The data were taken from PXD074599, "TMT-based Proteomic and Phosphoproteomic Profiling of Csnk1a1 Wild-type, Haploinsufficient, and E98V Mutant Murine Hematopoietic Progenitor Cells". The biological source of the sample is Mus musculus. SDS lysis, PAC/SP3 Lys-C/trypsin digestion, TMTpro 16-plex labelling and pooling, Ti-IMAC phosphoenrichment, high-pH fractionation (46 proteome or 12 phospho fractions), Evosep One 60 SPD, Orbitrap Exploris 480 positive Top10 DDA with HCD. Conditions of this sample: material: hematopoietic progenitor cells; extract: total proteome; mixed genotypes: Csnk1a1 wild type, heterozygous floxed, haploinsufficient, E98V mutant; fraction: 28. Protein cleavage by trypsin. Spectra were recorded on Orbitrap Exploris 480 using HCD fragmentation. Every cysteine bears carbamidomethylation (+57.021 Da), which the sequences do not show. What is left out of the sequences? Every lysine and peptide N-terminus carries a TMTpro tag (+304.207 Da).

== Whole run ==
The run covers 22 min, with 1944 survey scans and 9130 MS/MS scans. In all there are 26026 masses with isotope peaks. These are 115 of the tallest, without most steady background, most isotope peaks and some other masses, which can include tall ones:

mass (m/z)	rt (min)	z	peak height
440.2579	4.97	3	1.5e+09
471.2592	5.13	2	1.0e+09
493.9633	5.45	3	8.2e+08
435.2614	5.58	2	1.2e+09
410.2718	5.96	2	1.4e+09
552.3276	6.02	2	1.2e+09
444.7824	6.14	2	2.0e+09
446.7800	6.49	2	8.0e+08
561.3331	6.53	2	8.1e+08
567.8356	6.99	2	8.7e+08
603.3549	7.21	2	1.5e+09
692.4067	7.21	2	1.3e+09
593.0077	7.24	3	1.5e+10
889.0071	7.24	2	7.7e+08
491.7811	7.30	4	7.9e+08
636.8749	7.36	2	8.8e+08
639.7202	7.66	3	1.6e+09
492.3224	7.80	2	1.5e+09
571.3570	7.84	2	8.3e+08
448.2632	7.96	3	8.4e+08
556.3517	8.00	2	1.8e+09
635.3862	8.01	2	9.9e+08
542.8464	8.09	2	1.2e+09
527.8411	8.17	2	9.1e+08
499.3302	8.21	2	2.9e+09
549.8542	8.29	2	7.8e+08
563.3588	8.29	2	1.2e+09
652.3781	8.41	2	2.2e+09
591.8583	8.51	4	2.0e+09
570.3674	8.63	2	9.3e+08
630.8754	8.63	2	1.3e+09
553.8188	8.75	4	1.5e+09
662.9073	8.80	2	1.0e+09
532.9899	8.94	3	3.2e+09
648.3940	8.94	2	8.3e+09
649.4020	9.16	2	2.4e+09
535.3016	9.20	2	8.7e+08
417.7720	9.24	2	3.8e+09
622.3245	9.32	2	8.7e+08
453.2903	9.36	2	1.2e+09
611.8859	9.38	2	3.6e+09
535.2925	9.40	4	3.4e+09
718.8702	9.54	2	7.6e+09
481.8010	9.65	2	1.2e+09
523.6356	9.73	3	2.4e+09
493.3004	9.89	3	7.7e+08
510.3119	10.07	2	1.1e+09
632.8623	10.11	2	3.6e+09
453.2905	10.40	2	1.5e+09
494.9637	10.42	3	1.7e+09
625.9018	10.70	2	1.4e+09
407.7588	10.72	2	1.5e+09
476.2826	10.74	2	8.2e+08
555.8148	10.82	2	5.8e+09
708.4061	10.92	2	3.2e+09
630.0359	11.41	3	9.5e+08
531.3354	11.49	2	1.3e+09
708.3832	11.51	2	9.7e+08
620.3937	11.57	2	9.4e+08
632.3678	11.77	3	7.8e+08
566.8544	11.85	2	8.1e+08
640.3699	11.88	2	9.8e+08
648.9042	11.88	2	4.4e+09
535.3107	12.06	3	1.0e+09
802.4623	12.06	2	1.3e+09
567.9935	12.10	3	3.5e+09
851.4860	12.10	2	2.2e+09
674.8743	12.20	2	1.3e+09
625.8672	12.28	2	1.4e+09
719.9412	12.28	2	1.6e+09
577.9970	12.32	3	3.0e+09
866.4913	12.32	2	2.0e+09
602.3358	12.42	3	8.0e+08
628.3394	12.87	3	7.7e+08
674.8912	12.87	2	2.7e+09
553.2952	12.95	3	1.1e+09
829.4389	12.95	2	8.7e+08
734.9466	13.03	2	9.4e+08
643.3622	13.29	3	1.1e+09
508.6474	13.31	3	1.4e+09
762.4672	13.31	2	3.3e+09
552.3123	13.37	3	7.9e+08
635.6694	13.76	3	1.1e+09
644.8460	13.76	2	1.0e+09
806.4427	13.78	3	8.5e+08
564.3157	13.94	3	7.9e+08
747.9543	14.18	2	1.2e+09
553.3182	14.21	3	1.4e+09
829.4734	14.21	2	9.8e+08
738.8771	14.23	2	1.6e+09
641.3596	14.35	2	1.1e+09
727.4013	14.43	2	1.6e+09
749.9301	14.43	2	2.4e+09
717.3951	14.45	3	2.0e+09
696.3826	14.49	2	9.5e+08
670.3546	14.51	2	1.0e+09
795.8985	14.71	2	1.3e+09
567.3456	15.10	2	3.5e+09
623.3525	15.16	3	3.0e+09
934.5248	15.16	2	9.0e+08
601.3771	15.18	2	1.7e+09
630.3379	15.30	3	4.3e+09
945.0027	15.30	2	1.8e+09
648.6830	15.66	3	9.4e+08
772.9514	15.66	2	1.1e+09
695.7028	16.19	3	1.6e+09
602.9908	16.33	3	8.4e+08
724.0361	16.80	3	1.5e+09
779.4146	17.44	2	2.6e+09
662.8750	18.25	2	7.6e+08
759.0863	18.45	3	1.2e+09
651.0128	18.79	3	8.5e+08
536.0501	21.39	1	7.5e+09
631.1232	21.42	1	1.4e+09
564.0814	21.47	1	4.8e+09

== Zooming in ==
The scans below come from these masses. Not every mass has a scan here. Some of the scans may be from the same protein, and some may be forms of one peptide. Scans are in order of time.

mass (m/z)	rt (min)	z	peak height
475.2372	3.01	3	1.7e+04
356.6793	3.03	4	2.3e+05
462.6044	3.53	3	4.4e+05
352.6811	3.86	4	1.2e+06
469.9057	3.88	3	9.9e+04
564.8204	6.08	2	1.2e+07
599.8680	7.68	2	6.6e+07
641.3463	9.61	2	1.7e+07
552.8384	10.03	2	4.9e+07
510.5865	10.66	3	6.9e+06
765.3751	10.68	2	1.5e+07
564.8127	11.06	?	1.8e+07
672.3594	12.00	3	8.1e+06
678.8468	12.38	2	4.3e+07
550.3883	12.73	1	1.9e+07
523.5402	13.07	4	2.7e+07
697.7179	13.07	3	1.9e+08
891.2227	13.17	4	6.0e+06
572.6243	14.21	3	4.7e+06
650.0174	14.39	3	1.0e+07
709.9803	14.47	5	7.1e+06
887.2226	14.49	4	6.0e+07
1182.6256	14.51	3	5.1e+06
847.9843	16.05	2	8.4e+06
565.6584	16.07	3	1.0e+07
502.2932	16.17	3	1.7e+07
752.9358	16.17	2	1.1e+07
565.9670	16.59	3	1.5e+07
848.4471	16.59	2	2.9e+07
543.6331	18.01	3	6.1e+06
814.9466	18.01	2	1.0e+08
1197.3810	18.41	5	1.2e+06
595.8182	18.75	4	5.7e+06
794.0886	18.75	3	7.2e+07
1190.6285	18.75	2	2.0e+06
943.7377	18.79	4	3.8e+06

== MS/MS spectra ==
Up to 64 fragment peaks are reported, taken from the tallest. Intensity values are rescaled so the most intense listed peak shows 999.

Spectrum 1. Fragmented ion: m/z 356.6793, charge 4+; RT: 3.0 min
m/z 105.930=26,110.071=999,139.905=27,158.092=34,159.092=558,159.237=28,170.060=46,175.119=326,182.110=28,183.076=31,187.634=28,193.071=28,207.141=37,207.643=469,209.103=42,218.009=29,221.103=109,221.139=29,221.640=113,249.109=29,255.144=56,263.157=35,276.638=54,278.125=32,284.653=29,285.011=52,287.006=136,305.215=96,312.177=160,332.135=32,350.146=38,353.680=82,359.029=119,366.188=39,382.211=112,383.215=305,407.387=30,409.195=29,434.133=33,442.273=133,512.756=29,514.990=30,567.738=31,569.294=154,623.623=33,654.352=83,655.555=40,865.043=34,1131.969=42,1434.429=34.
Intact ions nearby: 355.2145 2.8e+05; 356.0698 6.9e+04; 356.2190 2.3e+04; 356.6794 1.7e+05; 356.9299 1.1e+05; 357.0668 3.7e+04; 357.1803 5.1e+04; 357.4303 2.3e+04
What each peak is:
110.071 → Imm-H
158.092 → y1-NH3
159.092 → Imm-W
175.119 → y1
209.103 → internal AH
221.640 → b1++
276.638 → y4-NH3++
305.215 → whole tag
312.177 → y2
353.680 → y5++
366.188 → y3-NH3
383.215 → y3
409.195 → y6-H2O++
442.273 → b1
569.294 → y4
654.352 → b3-CH4SO
First choice: HM(+15.99)EHWAHR [99%]
From: TIMELESS-interacting protein (Tipin, Q91WA1)

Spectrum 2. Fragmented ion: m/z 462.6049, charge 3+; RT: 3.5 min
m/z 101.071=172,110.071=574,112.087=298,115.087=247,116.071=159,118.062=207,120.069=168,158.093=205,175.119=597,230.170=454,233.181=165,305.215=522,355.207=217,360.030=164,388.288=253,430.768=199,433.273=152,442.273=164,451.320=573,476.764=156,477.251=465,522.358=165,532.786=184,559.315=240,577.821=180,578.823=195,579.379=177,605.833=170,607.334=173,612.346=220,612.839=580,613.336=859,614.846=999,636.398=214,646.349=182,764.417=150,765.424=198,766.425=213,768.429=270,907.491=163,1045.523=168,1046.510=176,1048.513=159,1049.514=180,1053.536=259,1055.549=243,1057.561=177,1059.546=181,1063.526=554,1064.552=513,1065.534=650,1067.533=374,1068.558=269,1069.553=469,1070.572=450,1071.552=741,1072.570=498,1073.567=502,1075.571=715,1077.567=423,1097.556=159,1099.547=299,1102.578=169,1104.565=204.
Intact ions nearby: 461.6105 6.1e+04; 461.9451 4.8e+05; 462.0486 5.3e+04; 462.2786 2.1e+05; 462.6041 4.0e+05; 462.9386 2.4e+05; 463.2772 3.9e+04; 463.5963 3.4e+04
What each peak is:
112.087 → Imm-R-NH3
305.215 → whole tag
451.320 → y1
522.358 → y2
559.315 → b2-NH3
579.379 → y3
636.398 → y4
646.349 → b3-NH3
907.491 → y7-H2O
First choice: RDSSGGAK [90%]
From: 5'-AMP-activated protein kinase subunit beta-1 (Prkab1, Q9R078)

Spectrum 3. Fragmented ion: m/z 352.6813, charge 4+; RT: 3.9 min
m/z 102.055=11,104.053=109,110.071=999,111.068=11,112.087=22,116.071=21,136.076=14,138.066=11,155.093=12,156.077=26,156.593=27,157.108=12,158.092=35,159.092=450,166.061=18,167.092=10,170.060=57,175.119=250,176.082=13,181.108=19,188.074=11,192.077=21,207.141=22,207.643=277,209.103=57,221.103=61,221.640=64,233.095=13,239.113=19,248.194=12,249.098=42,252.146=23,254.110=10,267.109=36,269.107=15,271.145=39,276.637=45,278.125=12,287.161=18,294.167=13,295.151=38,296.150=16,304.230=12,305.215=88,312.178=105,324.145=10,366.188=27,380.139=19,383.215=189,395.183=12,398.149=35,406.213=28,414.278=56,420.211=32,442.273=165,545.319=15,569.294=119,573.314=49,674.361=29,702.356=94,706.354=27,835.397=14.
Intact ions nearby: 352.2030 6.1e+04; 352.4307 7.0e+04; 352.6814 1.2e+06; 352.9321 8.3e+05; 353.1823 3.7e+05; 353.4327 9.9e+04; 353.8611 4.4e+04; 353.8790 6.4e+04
Against scan 1, the neutral mass is about 15.99 Da lighter. Recurring here: scan 1's b1, b1++, y1, y2, y3 and y4.
What each peak is:
102.055 → Imm-E
104.053 → Imm-M
110.071 → Imm-H
112.087 → Imm-R-NH3
156.593 → y2++
157.108 → y1-H2O
158.092 → y1-NH3
159.092 → Imm-W
175.119 → y1
181.108 → internal AH-CO
209.103 → internal AH
221.640 → b1++
239.113 → internal EH-CO
249.098 → internal EH-H2O
267.109 → internal EH
276.637 → y4-NH3++
287.161 → b2++
294.167 → y2-H2O
295.151 → y2-NH3
296.150 → internal HW-CO
305.215 → whole tag
312.178 → y2
324.145 → internal HW
380.139 → internal MEH-H2O
383.215 → y3
395.183 → internal HWA
398.149 → internal MEH
414.278 → a1
420.211 → b4++
442.273 → b1
545.319 → a2
569.294 → y4
573.314 → b2
674.361 → a3
702.356 → b3
706.354 → y5
835.397 → y6
First choice: HMEHWAHR [99%]
From: TIMELESS-interacting protein (Tipin, Q91WA1)

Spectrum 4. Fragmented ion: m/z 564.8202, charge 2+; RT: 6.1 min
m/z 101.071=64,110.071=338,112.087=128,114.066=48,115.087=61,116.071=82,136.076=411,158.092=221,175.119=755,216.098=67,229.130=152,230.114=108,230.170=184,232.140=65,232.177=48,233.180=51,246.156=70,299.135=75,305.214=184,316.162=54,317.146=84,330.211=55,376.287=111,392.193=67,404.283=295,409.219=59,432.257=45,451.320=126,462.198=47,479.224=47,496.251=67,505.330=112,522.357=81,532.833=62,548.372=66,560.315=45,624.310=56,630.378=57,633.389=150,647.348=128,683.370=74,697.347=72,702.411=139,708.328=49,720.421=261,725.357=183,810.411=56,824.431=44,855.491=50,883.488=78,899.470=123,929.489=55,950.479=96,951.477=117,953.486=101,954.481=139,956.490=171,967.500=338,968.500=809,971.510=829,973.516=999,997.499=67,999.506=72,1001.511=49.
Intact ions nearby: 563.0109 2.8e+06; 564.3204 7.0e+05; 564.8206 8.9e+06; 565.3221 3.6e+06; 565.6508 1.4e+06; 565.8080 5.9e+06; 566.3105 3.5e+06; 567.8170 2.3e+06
What each peak is:
101.071 → Imm-Q
112.087 → Imm-R-NH3
136.076 → Imm-Y
158.092 → y1-NH3
175.119 → y1
229.130 → y2-NH3
246.156 → y2
299.135 → internal TQS-H2O
305.214 → whole tag
317.146 → internal TQS
376.287 → a1
392.193 → y3-NH3
404.283 → b1
409.219 → y3
479.224 → y4-NH3
496.251 → y4
505.330 → b2
624.310 → y5
633.389 → b3
702.411 → b4-H2O
708.328 → y6-NH3
720.421 → b4
725.357 → y6
855.491 → a5
883.488 → b5
First choice: VTQSYAR [99%]
From: Serine/threonine-protein kinase SMG1 (Smg1, Q8BKX6)

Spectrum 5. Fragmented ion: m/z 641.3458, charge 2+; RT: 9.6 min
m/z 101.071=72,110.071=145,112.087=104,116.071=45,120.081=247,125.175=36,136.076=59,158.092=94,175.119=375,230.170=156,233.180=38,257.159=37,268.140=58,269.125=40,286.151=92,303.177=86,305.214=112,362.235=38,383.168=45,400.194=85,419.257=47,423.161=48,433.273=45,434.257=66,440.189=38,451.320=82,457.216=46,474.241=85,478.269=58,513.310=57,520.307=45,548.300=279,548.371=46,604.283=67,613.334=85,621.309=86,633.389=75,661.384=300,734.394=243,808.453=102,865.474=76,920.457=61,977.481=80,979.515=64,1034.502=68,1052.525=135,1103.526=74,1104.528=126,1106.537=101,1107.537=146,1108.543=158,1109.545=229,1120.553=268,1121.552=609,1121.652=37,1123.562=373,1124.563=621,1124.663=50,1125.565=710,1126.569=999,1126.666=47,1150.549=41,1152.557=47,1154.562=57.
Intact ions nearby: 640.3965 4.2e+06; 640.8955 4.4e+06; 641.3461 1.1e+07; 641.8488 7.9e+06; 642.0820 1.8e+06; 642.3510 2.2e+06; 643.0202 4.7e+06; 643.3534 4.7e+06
What each peak is:
101.071 → Imm-Q
112.087 → Imm-R-NH3
120.081 → Imm-F
158.092 → y1-NH3
175.119 → y1
286.151 → y2-NH3
303.177 → y2
305.214 → whole tag
362.235 → b1
400.194 → y3-NH3
419.257 → b2
457.216 → y4-NH3
474.241 → y4
520.307 → a3
548.300 → b3
604.283 → y5-NH3
621.309 → y5
633.389 → a4
661.384 → b4
734.394 → y6
808.453 → b5
865.474 → b6
920.457 → y8
979.515 → b7
First choice: GGELFGNQR [99%]
From: E3 ubiquitin-protein ligase Hakai (Cbll1, Q9JIY2)

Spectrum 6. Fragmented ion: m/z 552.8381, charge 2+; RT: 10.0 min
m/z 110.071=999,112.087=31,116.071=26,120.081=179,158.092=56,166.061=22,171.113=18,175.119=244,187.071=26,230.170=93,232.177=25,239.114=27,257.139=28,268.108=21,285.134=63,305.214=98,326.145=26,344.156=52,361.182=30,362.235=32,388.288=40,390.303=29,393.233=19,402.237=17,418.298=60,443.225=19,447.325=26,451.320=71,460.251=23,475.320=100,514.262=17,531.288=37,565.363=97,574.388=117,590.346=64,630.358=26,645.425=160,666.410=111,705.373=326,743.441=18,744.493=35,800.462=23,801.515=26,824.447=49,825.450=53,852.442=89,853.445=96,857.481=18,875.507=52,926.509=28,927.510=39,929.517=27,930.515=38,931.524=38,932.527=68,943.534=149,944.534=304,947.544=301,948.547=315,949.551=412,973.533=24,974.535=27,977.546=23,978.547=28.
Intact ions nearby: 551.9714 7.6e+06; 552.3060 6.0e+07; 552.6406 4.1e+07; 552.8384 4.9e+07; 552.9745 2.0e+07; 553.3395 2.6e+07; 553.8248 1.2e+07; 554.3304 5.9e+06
What each peak is:
112.087 → Imm-R-NH3
158.092 → y1-NH3
175.119 → y1
257.139 → y5-H2O++
305.214 → whole tag
344.156 → y3-NH3
361.182 → y3
362.235 → b1
443.225 → y4-NH3
447.325 → a2
460.251 → y4
475.320 → b2
514.262 → y5-NH3
531.288 → y5
574.388 → b3
630.358 → y6
645.425 → b4
743.441 → y7
744.493 → b5
801.515 → b6
First choice: GLVAVGER [99%]
From: Protein SON (Son, Q9QX47)

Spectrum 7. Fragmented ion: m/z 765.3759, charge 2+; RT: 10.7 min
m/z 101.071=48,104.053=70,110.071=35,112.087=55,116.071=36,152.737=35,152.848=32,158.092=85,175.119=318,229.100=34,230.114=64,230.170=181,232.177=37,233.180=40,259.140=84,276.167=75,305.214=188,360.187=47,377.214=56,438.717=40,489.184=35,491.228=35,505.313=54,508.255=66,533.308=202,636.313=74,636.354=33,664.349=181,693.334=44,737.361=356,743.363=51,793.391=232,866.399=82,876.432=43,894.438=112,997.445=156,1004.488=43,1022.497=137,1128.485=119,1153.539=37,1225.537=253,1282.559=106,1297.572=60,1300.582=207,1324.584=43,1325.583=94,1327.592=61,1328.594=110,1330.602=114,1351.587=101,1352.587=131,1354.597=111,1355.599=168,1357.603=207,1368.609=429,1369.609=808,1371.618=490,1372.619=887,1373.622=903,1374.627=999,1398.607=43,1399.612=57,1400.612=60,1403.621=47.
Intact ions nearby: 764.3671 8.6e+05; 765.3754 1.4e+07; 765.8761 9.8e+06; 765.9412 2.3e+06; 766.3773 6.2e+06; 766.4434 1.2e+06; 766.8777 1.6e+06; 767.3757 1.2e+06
What each peak is:
101.071 → Imm-Q
104.053 → Imm-M
112.087 → Imm-R-NH3
158.092 → y1-NH3
175.119 → y1
259.140 → y2-NH3
276.167 → y2
305.214 → whole tag
360.187 → y3-NH3
377.214 → y3
491.228 → y4-NH3
505.313 → a2
508.255 → y4
533.308 → b2
636.313 → y5
636.354 → a3
664.349 → b3
737.361 → y6
793.391 → b4
866.399 → y7
876.432 → b5-H2O
894.438 → b5
997.445 → y8
1004.488 → b6-H2O
1022.497 → b6
1128.485 → y9
1153.539 → b7
First choice: PMMETQMTTR [99%]
From: Nuclear pore complex protein Nup155 (Nup155, Q99P88)

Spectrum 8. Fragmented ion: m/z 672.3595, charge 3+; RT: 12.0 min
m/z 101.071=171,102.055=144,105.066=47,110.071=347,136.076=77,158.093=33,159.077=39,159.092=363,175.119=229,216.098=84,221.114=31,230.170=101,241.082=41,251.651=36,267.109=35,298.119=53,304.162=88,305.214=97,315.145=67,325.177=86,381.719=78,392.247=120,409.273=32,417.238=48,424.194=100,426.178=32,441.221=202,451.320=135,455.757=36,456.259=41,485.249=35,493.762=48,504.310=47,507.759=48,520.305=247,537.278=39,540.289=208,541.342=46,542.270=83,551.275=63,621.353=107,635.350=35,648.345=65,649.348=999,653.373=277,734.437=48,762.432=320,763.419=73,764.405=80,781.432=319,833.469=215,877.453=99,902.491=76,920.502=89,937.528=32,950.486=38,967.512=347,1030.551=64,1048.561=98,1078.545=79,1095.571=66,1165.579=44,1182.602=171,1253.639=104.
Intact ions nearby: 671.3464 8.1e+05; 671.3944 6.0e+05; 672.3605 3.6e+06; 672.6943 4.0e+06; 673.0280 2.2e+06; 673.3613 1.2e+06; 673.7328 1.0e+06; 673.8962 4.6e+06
What each peak is:
101.071 → Imm-Q
102.055 → Imm-E
110.071 → Imm-H
158.093 → y1-NH3
159.077 → internal AS
159.092 → Imm-W
175.119 → y1
216.098 → internal SQ
221.114 → y3++
267.109 → internal HE
304.162 → y2
305.214 → whole tag
315.145 → internal QW
392.247 → b1
424.194 → y3-NH3
441.221 → y3
520.305 → b2
540.289 → y4
621.353 → a3
649.348 → b3
653.373 → y5
734.437 → a4
762.432 → b4
763.419 → y6-H2O
764.405 → y6-NH3
781.432 → y6
833.469 → b5
902.491 → b6-H2O
920.502 → b6
950.486 → y7-NH3
967.512 → y7
1030.551 → b7-H2O
1048.561 → b7
1078.545 → y8-NH3
1095.571 → y8
1165.579 → y9-NH3
1182.602 → y9
1253.639 → y10
First choice: SQELASQWQLVHER [99%]
From: Centrosome-associated protein CEP250 (Cep250, Q60952)

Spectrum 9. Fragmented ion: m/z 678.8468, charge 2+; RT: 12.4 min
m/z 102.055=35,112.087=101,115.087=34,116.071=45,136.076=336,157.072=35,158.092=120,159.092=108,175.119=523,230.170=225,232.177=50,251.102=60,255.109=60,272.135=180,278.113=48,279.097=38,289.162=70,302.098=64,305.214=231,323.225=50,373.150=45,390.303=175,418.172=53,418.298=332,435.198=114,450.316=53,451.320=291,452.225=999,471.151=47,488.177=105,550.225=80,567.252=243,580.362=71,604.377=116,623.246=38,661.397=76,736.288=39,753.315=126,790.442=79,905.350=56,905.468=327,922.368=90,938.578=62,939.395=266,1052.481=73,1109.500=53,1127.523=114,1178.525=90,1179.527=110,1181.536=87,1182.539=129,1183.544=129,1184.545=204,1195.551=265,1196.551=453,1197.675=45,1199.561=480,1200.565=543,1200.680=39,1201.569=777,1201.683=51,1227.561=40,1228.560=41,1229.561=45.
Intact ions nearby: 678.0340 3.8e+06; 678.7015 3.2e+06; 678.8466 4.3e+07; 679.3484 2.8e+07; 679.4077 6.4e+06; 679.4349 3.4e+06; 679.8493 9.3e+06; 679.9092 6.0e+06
What each peak is:
102.055 → Imm-E
112.087 → Imm-R-NH3
136.076 → Imm-Y
158.092 → y1-NH3
159.092 → Imm-W
175.119 → y1
251.102 → internal DY-CO
272.135 → y2-NH3
278.113 → internal YN
279.097 → internal DY
289.162 → y2
302.098 → internal GED
305.214 → whole tag
373.150 → internal WGE
390.303 → a1
418.298 → b1
435.198 → y3-NH3
452.225 → y3
488.177 → internal WGED
550.225 → y4-NH3
567.252 → y4
604.377 → b2
661.397 → b3
736.288 → y6-NH3
753.315 → y6
790.442 → b4
905.468 → b5
922.368 → y7-NH3
939.395 → y7
First choice: LWGEDYNR [99%]
From: Eukaryotic elongation factor 2 kinase (Eef2k, O08796)

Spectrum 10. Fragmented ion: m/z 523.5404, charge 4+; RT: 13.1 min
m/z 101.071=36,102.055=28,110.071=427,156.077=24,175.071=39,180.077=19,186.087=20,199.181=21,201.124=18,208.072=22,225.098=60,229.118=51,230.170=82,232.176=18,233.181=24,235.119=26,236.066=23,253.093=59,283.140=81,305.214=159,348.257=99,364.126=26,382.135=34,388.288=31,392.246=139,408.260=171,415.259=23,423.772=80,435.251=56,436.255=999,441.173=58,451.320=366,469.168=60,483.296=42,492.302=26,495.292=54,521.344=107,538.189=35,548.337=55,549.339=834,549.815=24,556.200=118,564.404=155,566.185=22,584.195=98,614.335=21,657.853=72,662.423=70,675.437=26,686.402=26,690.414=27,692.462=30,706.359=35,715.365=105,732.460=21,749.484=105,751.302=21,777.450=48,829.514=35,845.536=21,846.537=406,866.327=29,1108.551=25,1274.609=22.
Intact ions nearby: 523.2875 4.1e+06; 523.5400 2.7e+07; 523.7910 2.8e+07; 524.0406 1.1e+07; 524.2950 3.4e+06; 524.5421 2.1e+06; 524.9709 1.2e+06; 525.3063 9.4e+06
What each peak is:
101.071 → Imm-Q
102.055 → Imm-E
110.071 → Imm-H
186.087 → internal GQ
201.124 → internal LD-CO
225.098 → internal DH-CO
229.118 → internal LD
235.119 → internal HP
253.093 → internal DH
283.140 → internal PGQ
305.214 → whole tag
364.126 → internal EDH-H2O
382.135 → internal EDH
408.260 → a1
415.259 → y5-NH3++
423.772 → y5++
436.255 → b1
451.320 → y1
469.168 → internal SEDH
492.302 → y6++
521.344 → a2
549.339 → b2
549.815 → y7++
564.404 → y2
614.335 → y8++
657.853 → y9++
662.423 → b3
675.437 → y3-NH3
692.462 → y3
706.359 → y10-H2O++
715.365 → y10++
732.460 → y4-NH3
749.484 → y4
777.450 → b4
829.514 → y5-NH3
846.537 → y5
1108.551 → b7
First choice: MLLDSEDHPGQLK [99%]
From: Pyrroline-5-carboxylate reductase 2 (Pycr2, Q922Q4)

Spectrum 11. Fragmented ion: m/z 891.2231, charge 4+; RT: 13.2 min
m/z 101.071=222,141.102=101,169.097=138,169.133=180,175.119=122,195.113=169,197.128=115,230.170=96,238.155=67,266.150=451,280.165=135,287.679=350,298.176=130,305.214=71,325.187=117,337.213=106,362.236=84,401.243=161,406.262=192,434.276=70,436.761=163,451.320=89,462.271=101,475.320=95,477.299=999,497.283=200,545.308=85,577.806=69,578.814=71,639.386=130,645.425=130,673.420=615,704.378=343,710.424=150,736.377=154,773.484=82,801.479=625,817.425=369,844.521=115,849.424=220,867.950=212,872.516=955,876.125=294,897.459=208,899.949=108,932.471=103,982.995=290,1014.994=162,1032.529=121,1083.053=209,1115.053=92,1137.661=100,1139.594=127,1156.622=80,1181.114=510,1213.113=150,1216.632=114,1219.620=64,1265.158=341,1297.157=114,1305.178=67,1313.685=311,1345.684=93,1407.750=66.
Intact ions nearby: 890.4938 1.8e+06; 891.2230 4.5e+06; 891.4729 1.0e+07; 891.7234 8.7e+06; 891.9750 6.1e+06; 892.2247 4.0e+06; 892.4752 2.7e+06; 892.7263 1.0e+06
What each peak is:
101.071 → Imm-Q
141.102 → internal AP-CO
169.097 → internal AP
169.133 → internal PV-CO
175.119 → y1
195.113 → internal PP
197.128 → internal PV
266.150 → internal APP
280.165 → internal PVT-H2O
298.176 → internal PVT
305.214 → whole tag
325.187 → internal PVQ
401.243 → internal VTVT
406.262 → b1
462.271 → internal PPAPV
477.299 → b2
497.283 → y5
578.814 → y11++
645.425 → a4
673.420 → b4
704.378 → y14-CH4SO++
736.377 → y14++
773.484 → a5
801.479 → b5
817.425 → y16-CH4SO++
844.521 → a6
849.424 → y16++
867.950 → y17-CH4SO++
872.516 → b6
897.459 → y26+++
899.949 → y17++
982.995 → y19-CH4SO++
1014.994 → y19++
1083.053 → y21-CH4SO++
1115.053 → y21++
1137.661 → b9
1139.594 → y11-NH3
1156.622 → y11
1181.114 → y23-CH4SO++
1213.113 → y23++
1265.158 → y25-CH4SO++
1297.157 → y25++
1313.685 → y26-CH4SO++
1345.684 → y26++
1407.750 → y14-CH4SO
First choice: TAPVQAPPAPVTVTETPEPAM(+15.99)PSGVYRPPGAR [90%]
From: Protein CDV3 (Cdv3, Q4VAA2)

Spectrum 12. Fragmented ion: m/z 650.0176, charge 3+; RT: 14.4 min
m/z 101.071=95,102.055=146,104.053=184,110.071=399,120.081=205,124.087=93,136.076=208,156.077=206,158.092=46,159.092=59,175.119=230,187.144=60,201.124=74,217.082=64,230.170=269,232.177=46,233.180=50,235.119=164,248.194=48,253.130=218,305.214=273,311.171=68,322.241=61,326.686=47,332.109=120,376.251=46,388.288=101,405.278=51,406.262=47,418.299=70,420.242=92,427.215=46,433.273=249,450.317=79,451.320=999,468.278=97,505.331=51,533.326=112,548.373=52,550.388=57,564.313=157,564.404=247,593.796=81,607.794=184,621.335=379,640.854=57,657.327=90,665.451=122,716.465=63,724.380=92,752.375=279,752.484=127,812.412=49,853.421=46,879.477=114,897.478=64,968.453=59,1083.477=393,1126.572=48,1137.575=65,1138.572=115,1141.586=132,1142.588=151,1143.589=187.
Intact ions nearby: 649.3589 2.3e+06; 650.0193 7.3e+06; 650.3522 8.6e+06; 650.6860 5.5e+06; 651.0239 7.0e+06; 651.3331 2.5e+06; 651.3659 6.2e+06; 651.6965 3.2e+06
What each peak is:
101.071 → Imm-Q
104.053 → Imm-M
305.214 → whole tag
332.109 → internal TDD
405.278 → a1
433.273 → b1
451.320 → y1
564.313 → b2
564.404 → y2
621.335 → b3
665.451 → y3
724.380 → a4
752.375 → b4
752.484 → y4
853.421 → b5
968.453 → b6
1083.477 → b7
First choice: QMGMTDDLSTIK [99%]
From: Cyclin-dependent kinase 13 (Cdk13, Q69ZA1)

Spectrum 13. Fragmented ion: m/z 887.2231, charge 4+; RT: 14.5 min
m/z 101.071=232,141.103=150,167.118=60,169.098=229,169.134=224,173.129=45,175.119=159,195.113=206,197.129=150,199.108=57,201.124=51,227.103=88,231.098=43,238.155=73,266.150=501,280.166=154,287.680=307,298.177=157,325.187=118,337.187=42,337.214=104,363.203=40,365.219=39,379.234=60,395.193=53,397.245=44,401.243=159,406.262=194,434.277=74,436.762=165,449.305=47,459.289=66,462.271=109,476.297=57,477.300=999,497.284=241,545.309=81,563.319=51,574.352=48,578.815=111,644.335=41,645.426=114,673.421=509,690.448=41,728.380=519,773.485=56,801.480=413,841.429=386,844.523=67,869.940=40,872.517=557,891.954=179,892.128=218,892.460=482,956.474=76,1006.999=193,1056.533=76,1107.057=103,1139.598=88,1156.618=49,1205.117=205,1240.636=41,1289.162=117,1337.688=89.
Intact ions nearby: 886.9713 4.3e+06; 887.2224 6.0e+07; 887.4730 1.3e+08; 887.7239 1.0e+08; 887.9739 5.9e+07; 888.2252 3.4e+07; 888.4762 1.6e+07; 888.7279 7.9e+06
Against scan 11, the neutral mass is about 16.00 Da lighter. The peaks in common include that scan's b2, b4, b5, b6, y1, y5, y11 and y11++. Shifted by that mass, divided by the ion's charge: that scan's y14++ to 728.380, y16++ to 841.429, y17++ to 891.954, y19++ to 1006.999, y21++ to 1107.057.
What each peak is:
101.071 → Imm-Q
141.103 → internal AP-CO
167.118 → internal PP-CO
169.098 → internal AP
169.134 → internal PV-CO
173.129 → internal VT-CO
175.119 → y1
195.113 → internal PP
197.129 → internal PV
199.108 → internal TP
201.124 → internal VT
227.103 → internal PE
231.098 → internal TE
266.150 → internal APP
280.166 → internal PVT-H2O
298.177 → internal PVT
325.187 → internal PVQ
337.187 → internal APPA
363.203 → internal PPAP
365.219 → internal PAPV
395.193 → internal PEPA
397.245 → internal PVTV
401.243 → internal VTVT
406.262 → b1
449.305 → a2
459.289 → b2-H2O
462.271 → internal PPAPV
477.300 → b2
497.284 → y5
563.319 → internal PPAPVT
574.352 → b3
578.815 → y11++
644.335 → y12++
645.426 → a4
673.421 → b4
728.380 → y14++
773.485 → a5
801.480 → b5
841.429 → y16++
844.523 → a6
872.517 → b6
891.954 → y17++
892.128 → y26+++
892.460 → y26+++ iso1
956.474 → y18++
1006.999 → y19++
1056.533 → y20++
1107.057 → y21++
1139.598 → y11-NH3
1156.618 → y11
1205.117 → y23++
1240.636 → y24++
1289.162 → y25++
1337.688 → y26++
First choice: TAPVQAPPAPVTVTETPEPAMPSGVYRPPGAR [99%]
From: Protein CDV3 (Cdv3, Q4VAA2)

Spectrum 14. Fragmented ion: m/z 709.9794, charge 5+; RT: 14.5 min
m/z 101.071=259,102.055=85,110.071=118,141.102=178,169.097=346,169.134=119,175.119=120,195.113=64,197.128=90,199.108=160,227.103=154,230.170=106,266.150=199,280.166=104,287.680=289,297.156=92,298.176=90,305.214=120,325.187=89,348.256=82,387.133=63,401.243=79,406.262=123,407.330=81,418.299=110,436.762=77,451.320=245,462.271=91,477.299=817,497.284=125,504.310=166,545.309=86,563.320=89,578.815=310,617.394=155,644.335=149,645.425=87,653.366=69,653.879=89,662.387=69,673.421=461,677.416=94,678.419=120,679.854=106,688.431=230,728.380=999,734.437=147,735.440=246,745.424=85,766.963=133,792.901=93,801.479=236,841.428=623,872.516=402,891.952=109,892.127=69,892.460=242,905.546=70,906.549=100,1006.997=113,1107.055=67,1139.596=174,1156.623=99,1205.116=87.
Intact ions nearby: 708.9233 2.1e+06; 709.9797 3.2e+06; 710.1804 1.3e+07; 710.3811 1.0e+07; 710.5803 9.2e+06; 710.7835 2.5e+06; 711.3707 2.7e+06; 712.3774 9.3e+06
The same neutral mass as scan 13, in a different charge state and at about the same time. Recurring here: scan 13's y12++, y14++, y16++, y17++, y19++, y21++, y23++ and y26+++.
What each peak is:
101.071 → Imm-Q
102.055 → Imm-E
141.102 → internal AP-CO
169.097 → internal AP
169.134 → internal PV-CO
175.119 → y1
195.113 → internal PP
197.128 → internal PV
199.108 → internal TP
227.103 → internal PE
266.150 → internal APP
280.166 → internal PVT-H2O
297.156 → internal QAP
298.176 → internal PVT
305.214 → whole tag
325.187 → internal PVQ
406.262 → b1
462.271 → internal PPAPV
477.299 → b2
497.284 → y5
563.320 → internal PPAPVT
578.815 → y11++
644.335 → y12++
645.425 → a4
673.421 → b4
679.854 → y13++
728.380 → y14++
792.901 → y15++
801.479 → b5
841.428 → y16++
872.516 → b6
891.952 → y17++
892.127 → y26+++
1006.997 → y19++
1107.055 → y21++
1139.596 → y11-NH3
1156.623 → y11
1205.116 → y23++
First choice: TAPVQAPPAPVTVTETPEPAMPSGVYRPPGAR [99%]
From: Protein CDV3 (Cdv3, Q4VAA2)

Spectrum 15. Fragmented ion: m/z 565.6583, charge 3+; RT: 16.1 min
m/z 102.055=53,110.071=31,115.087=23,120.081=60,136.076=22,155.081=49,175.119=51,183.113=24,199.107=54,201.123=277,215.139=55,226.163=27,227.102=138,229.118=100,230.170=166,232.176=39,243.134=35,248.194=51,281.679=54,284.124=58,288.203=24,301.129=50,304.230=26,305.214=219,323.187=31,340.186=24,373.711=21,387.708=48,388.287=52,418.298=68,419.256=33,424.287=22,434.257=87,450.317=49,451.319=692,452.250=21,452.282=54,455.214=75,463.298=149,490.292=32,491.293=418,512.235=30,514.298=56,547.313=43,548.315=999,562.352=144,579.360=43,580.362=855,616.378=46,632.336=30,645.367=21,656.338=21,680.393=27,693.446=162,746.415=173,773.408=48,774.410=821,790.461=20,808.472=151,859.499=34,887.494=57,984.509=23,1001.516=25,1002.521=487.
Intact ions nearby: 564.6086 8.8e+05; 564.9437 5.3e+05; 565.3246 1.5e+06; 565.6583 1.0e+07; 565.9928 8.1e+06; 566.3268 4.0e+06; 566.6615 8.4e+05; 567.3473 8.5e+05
What each peak is:
102.055 → Imm-E
155.081 → internal GP
199.107 → internal PE-CO
201.123 → internal LD-CO
215.139 → internal EL-CO
226.163 → y1++
227.102 → internal PE
229.118 → internal LD
243.134 → internal EL
281.679 → y2-H2O++
284.124 → internal GPE
305.214 → whole tag
340.186 → internal PEL
451.319 → y1
455.214 → internal PELD
463.298 → a1
491.293 → b1
548.315 → b2
562.352 → y2-H2O
580.362 → y2
645.367 → b3
693.446 → y3
746.415 → a4
774.410 → b4
790.461 → y4-H2O
808.472 → y4
859.499 → a5
887.494 → b5
984.509 → b6-H2O
1002.521 → b6
First choice: WGPELDIEK [99%]
From: Serine/threonine-protein kinase SMG1 (Smg1, Q8BKX6)

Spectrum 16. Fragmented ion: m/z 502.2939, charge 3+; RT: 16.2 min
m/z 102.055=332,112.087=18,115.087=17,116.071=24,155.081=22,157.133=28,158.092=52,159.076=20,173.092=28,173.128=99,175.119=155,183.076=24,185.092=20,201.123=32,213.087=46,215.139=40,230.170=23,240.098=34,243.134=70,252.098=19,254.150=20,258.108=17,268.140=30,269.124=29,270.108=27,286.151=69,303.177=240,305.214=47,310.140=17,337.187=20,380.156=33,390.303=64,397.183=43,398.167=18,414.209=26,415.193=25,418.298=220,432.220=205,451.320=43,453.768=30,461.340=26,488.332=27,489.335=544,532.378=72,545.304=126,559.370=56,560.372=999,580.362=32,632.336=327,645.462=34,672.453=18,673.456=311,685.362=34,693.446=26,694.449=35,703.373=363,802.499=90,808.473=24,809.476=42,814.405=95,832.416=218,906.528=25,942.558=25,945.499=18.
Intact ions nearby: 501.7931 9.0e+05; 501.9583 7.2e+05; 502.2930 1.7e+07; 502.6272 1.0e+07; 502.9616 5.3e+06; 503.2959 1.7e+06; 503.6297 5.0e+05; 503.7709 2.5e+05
What each peak is:
102.055 → Imm-E
112.087 → Imm-R-NH3
158.092 → y1-NH3
159.076 → internal AS
173.128 → internal SI-CO
175.119 → y1
201.123 → internal SI
215.139 → internal LE-CO
240.098 → internal EQ-H2O
243.134 → internal LE
258.108 → internal EQ
286.151 → y2-NH3
303.177 → y2
305.214 → whole tag
390.303 → a1
414.209 → y3-H2O
415.193 → y3-NH3
418.298 → b1
432.220 → y3
461.340 → a2
489.335 → b2
532.378 → a3
545.304 → y4
560.372 → b3
632.336 → y5
645.462 → a4
673.456 → b4
685.362 → y6-H2O
703.373 → y6
802.499 → b5
814.405 → y7-H2O
832.416 → y7
942.558 → b7-H2O
945.499 → y8
First choice: LAALEASIEQR [99%]
From: Serine/threonine-protein kinase SMG1 (Smg1, Q8BKX6)

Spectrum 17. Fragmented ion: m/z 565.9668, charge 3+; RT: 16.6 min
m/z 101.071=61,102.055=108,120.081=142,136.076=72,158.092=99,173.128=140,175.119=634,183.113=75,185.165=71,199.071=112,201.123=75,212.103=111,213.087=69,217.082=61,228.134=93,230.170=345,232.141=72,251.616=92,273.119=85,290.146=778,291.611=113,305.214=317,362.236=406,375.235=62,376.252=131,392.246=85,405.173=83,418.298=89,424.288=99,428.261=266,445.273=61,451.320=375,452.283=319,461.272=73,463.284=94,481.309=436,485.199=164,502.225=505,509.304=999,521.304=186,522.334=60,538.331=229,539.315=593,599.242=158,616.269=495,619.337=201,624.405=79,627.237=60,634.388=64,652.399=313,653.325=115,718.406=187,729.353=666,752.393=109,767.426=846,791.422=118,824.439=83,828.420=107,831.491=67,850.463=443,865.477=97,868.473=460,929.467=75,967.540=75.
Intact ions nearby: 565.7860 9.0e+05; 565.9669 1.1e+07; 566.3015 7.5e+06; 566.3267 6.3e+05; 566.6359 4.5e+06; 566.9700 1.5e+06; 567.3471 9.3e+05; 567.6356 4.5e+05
What each peak is:
120.081 → Imm-F
158.092 → y1-NH3
173.128 → internal SL-CO
175.119 → y1
183.113 → internal SL-H2O
199.071 → internal DT-H2O
201.123 → internal SL
212.103 → internal NP
213.087 → internal PD
217.082 → internal DT
228.134 → internal IN
251.616 → y4++
273.119 → y2-NH3
290.146 → y2
305.214 → whole tag
405.173 → y3
424.288 → a1
452.283 → b1
485.199 → y4-NH3
502.225 → y4
521.304 → b2-H2O
539.315 → b2
599.242 → y5-NH3
616.269 → y5
624.405 → a3
634.388 → b3-H2O
652.399 → b3
729.353 → y6
767.426 → b4
828.420 → y7
850.463 → b5-H2O
868.473 → b5
929.467 → y8
967.540 → b6
First choice: FSLDTVINPDDR [99%]
From: Iron-sulfur cluster assembly 2 homolog, mitochondrial (Isca2, Q9DCB8)

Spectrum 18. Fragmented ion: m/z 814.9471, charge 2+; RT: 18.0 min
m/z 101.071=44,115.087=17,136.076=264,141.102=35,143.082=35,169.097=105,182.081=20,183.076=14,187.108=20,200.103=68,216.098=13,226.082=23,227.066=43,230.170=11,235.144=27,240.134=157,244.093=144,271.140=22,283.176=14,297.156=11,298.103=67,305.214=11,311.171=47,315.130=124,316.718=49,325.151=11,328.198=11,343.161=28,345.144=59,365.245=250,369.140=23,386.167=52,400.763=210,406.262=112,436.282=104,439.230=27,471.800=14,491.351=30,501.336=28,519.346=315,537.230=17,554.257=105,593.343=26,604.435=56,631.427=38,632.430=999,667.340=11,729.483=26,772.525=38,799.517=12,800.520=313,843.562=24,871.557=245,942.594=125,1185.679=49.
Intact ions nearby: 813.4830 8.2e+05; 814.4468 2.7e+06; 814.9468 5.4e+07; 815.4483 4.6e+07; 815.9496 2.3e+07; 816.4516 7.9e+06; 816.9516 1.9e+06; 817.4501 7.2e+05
What each peak is:
101.071 → Imm-Q
115.087 → internal AA-CO
136.076 → Imm-Y
141.102 → internal PA-CO
143.082 → internal AA
169.097 → internal PA
182.081 → y1
200.103 → internal AQ
216.098 → internal QD-CO
240.134 → internal PAA
244.093 → internal QD
271.140 → internal AAQ
305.214 → whole tag
311.171 → internal PAAA
315.130 → internal AQD
343.161 → internal QDV
345.144 → y2
386.167 → internal AAQD
406.262 → b1
439.230 → internal PAAAQ
491.351 → a2
501.336 → b2-H2O
519.346 → b2
554.257 → internal PAAAQD
604.435 → a3
632.430 → b3
729.483 → b4
772.525 → a5
800.520 → b5
843.562 → a6
871.557 → b6
942.594 → b7
1185.679 → b9
First choice: TILPAAAQDVYY [99%]
From: Dolichyl-diphosphooligosaccharide--protein glycosyltransferase subunit 1 (Rpn1, Q91YQ5)

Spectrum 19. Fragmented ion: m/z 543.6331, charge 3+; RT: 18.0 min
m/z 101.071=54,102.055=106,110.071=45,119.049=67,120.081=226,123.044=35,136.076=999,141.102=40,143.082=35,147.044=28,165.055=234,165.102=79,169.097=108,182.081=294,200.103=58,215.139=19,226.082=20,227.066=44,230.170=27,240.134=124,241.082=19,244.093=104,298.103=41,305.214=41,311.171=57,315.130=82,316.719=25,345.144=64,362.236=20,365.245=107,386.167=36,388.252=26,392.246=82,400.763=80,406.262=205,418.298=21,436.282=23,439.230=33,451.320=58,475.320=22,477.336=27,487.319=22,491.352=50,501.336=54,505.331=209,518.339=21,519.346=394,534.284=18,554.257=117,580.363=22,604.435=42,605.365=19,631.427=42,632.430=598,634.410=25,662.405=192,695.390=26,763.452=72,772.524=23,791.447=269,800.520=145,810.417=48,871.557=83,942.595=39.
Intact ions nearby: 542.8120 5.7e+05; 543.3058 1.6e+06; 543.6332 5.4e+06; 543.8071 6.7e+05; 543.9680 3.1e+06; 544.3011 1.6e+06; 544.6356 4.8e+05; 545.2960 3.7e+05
Same neutral mass as scan 18, in a different charge state and at about the same time. The peaks in common include that scan's b1, b2, b3, b5, b6, b7, y1 and y2.
What each peak is:
101.071 → Imm-Q
136.076 → Imm-Y
141.102 → internal PA-CO
143.082 → internal AA
169.097 → internal PA
182.081 → y1
200.103 → internal AQ
240.134 → internal PAA
244.093 → internal QD
305.214 → whole tag
311.171 → internal PAAA
315.130 → internal AQD
345.144 → y2
386.167 → internal AAQD
406.262 → b1
439.230 → internal PAAAQ
491.352 → a2
501.336 → b2-H2O
519.346 → b2
554.257 → internal PAAAQD
604.435 → a3
632.430 → b3
772.524 → a5
800.520 → b5
871.557 → b6
942.595 → b7
First choice: TILPAAAQDVYY [99%]
From: Dolichyl-diphosphooligosaccharide--protein glycosyltransferase subunit 1 (Rpn1, Q91YQ5)

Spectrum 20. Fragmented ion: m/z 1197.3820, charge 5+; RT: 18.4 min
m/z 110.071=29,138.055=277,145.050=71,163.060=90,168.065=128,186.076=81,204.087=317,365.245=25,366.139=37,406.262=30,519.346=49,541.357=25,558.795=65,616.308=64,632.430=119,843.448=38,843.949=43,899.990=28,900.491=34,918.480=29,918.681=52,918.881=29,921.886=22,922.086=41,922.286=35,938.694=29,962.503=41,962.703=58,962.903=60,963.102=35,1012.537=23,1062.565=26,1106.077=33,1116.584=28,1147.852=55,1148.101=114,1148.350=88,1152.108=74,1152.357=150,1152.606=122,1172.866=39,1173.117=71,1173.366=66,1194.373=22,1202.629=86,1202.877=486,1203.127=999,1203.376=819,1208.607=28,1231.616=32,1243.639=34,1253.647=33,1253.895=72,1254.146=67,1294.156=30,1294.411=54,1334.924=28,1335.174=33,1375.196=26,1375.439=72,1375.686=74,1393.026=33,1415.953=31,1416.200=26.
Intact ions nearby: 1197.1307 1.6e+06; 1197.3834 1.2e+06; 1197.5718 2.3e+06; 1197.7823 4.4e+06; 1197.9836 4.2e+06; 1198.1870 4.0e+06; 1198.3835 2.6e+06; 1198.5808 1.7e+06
What each peak is: -
First choice: no confident match

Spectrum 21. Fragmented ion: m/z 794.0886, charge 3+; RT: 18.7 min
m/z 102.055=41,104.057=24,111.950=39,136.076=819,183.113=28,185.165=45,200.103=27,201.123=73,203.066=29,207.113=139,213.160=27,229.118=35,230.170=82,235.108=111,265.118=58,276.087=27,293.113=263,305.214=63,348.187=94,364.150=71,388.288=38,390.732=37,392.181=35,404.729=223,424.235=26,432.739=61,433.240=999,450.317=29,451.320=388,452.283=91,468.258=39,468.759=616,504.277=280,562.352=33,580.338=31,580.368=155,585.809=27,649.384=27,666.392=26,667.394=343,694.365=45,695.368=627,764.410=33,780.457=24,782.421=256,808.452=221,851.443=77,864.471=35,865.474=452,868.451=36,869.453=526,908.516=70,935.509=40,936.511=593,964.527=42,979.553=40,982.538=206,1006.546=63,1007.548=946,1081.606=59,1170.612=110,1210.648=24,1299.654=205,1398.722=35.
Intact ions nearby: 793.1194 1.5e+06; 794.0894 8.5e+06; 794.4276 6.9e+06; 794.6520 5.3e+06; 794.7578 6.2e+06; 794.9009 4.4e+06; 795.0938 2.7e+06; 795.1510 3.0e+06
What each peak is:
102.055 → Imm-E
136.076 → Imm-Y
183.113 → internal LS-H2O
185.165 → internal VL-CO
200.103 → internal GAA
201.123 → internal LS
203.066 → internal SD
207.113 → internal AY-CO
213.160 → internal VL
229.118 → internal DL
235.108 → internal AY
265.118 → internal YE-CO
293.113 → internal YE
305.214 → whole tag
364.150 → internal AYE
392.181 → internal YEV
451.320 → y1
452.283 → b1
562.352 → y2-H2O
580.338 → b2
580.368 → y2
649.384 → y3-H2O
667.394 → y3
695.368 → b3
764.410 → y4-H2O
780.457 → a4
782.421 → y4
808.452 → b4
851.443 → y5-H2O
865.474 → b5
869.453 → y5
908.516 → a6
936.511 → b6
964.527 → y6-H2O
979.553 → a7
982.538 → y6
1007.548 → b7
1081.606 → y7
1170.612 → b8
1210.648 → y8
1299.654 → b9
1398.722 → b10
First choice: FQDLGAAYEVLSDSEK [99%]
From: DnaJ homolog subfamily B member 11 (Dnajb11, Q99KV1)

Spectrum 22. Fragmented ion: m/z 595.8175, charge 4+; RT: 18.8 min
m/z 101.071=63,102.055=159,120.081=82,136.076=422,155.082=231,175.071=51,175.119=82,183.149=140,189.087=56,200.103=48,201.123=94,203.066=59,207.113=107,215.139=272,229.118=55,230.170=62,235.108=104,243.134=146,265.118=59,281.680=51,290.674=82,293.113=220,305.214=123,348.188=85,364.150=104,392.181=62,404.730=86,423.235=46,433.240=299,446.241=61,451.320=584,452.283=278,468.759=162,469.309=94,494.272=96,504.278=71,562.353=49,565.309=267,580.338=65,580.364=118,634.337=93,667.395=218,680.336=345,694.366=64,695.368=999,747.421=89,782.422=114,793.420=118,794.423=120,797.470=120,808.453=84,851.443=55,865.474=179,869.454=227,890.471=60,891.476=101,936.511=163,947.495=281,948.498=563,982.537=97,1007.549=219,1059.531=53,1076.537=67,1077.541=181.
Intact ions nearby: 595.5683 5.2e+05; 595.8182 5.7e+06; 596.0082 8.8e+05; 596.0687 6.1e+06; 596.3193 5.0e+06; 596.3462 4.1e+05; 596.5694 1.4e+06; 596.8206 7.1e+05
Same neutral mass as scan 21, at another charge and at about the same time. Shared peaks include that scan's b6, b7, y1, y2, y3, y4, y5 and y6.
What each peak is:
101.071 → Imm-Q
102.055 → Imm-E
120.081 → Imm-F
136.076 → Imm-Y
175.071 → internal SD-CO
200.103 → internal GAA
201.123 → internal LS
203.066 → internal SD
207.113 → internal AY-CO
229.118 → internal DL
235.108 → internal AY
265.118 → internal YE-CO
281.680 → y2-H2O++
293.113 → internal YE
305.214 → whole tag
364.150 → internal AYE
392.181 → internal YEV
451.320 → y1
452.283 → b1
562.353 → y2-H2O
580.338 → b2
580.364 → y2
667.395 → y3
695.368 → b3
782.422 → y4
808.453 → b4
851.443 → y5-H2O
865.474 → b5
869.454 → y5
936.511 → b6
982.537 → y6
1007.549 → b7
First choice: FQDLGAAYEVLSDSEK [99%]
From: DnaJ homolog subfamily B member 11 (Dnajb11, Q99KV1)

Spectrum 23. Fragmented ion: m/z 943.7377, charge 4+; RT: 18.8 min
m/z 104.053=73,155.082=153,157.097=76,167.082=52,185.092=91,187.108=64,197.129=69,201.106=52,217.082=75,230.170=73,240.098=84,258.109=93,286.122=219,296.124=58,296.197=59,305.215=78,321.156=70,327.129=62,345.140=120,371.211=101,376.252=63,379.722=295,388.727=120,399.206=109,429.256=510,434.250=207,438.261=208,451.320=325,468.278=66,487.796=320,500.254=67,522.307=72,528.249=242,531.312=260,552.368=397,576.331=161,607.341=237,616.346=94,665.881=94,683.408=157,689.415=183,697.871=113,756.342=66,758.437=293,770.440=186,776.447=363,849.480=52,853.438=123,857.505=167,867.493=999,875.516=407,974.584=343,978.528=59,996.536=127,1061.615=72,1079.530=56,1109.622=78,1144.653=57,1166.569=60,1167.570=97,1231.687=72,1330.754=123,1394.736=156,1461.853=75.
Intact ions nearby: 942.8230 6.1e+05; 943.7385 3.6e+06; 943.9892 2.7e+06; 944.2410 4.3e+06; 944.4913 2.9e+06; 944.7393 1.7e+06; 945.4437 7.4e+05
What each peak is:
104.053 → Imm-M
155.082 → internal PG
157.097 → internal PS-CO
167.082 → internal PS-H2O
185.092 → internal PS
187.108 → internal SV
217.082 → internal SE
240.098 → internal EQ-H2O
258.109 → internal EQ
286.122 → internal MPG
305.215 → whole tag
327.129 → internal SEQ-H2O
345.140 → internal SEQ
376.252 → b1
399.206 → internal PGML
434.250 → y5++
451.320 → y1
528.249 → internal PGMLE
552.368 → y2
576.331 → b3
683.408 → y3
689.415 → b4
697.871 → y10++
758.437 → b5-H2O
770.440 → y4
776.447 → b5
849.480 → y5-H2O
857.505 → b6-H2O
867.493 → y5
875.516 → b6
974.584 → b7
978.528 → y6-H2O
996.536 → y6
1061.615 → b8
1109.622 → y7
1144.653 → b9-H2O
1231.687 → b10-H2O
1330.754 → b11-H2O
1394.736 → y10
1461.853 → b12
First choice: AAELSVVSTSVISEQSEQPMPGMLEPSMTK [99%]
From: Protein SON (Son, Q9QX47)

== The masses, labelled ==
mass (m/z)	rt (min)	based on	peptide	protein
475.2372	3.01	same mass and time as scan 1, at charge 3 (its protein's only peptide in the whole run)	HM(+15.99)EHWAHR	Tipin (rests on one peptide)
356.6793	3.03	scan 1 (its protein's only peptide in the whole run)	HM(+15.99)EHWAHR	Tipin (rests on one peptide)
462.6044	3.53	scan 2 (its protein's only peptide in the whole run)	RDSSGGAK	Prkab1 (rests on one peptide)
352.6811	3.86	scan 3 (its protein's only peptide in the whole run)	HMEHWAHR	Tipin (rests on one peptide)
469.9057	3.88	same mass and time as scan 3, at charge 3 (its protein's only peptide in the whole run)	HMEHWAHR	Tipin (rests on one peptide)
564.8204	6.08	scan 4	VTQSYAR	Smg1
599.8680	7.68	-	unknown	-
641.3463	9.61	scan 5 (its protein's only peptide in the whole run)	GGELFGNQR	Cbll1 (rests on one peptide)
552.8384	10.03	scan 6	GLVAVGER	Son
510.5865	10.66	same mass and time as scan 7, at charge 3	PMMETQMTTR	Nup155
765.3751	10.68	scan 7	PMMETQMTTR	Nup155
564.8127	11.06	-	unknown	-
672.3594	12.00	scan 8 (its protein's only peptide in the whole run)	SQELASQWQLVHER	Cep250 (rests on one peptide)
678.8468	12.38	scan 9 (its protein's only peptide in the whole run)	LWGEDYNR	Eef2k (rests on one peptide)
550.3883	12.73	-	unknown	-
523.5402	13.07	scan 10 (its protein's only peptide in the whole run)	MLLDSEDHPGQLK	Pycr2 (rests on one peptide)
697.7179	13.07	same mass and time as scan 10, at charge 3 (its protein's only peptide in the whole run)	MLLDSEDHPGQLK	Pycr2 (rests on one peptide)
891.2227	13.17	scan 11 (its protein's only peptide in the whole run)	TAPVQAPPAPVTVTETPEPAM(+15.99)PSGVYRPPGAR	Cdv3 (rests on one peptide)
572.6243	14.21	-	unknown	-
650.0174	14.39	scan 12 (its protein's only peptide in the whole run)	QMGMTDDLSTIK	Cdk13 (rests on one peptide)
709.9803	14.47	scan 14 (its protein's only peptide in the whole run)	TAPVQAPPAPVTVTETPEPAMPSGVYRPPGAR	Cdv3 (rests on one peptide)
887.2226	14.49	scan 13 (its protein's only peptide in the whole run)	TAPVQAPPAPVTVTETPEPAMPSGVYRPPGAR	Cdv3 (rests on one peptide)
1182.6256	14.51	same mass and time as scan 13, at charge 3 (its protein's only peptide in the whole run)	TAPVQAPPAPVTVTETPEPAMPSGVYRPPGAR	Cdv3 (rests on one peptide)
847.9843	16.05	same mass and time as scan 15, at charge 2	WGPELDIEK	Smg1
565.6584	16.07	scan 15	WGPELDIEK	Smg1
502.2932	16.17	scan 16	LAALEASIEQR	Smg1
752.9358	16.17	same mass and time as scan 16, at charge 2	LAALEASIEQR	Smg1
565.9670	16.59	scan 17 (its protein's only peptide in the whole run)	FSLDTVINPDDR	Isca2 (rests on one peptide)
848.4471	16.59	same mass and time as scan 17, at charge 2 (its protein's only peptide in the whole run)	FSLDTVINPDDR	Isca2 (rests on one peptide)
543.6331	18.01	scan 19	TILPAAAQDVYY	Rpn1
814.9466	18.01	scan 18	TILPAAAQDVYY	Rpn1
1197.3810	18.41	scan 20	unknown	-
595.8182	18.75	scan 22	FQDLGAAYEVLSDSEK	Dnajb11
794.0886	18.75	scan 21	FQDLGAAYEVLSDSEK	Dnajb11
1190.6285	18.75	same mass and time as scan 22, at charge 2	FQDLGAAYEVLSDSEK	Dnajb11
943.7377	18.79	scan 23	AAELSVVSTSVISEQSEQPMPGMLEPSMTK	Son

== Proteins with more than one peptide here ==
- Scans 4, 15 and 16: 3 peptides of Serine/threonine-protein kinase SMG1 (Smg1, Q8BKX6). These scans cover residues 1477-1485, 2311-2317 and 3247-3257 of its 3658 residues.
- Scans 6 and 23: 2 peptides of Protein SON (Son, Q9QX47). These scans cover residues 208-237 and 2363-2370 of its 2444 residues.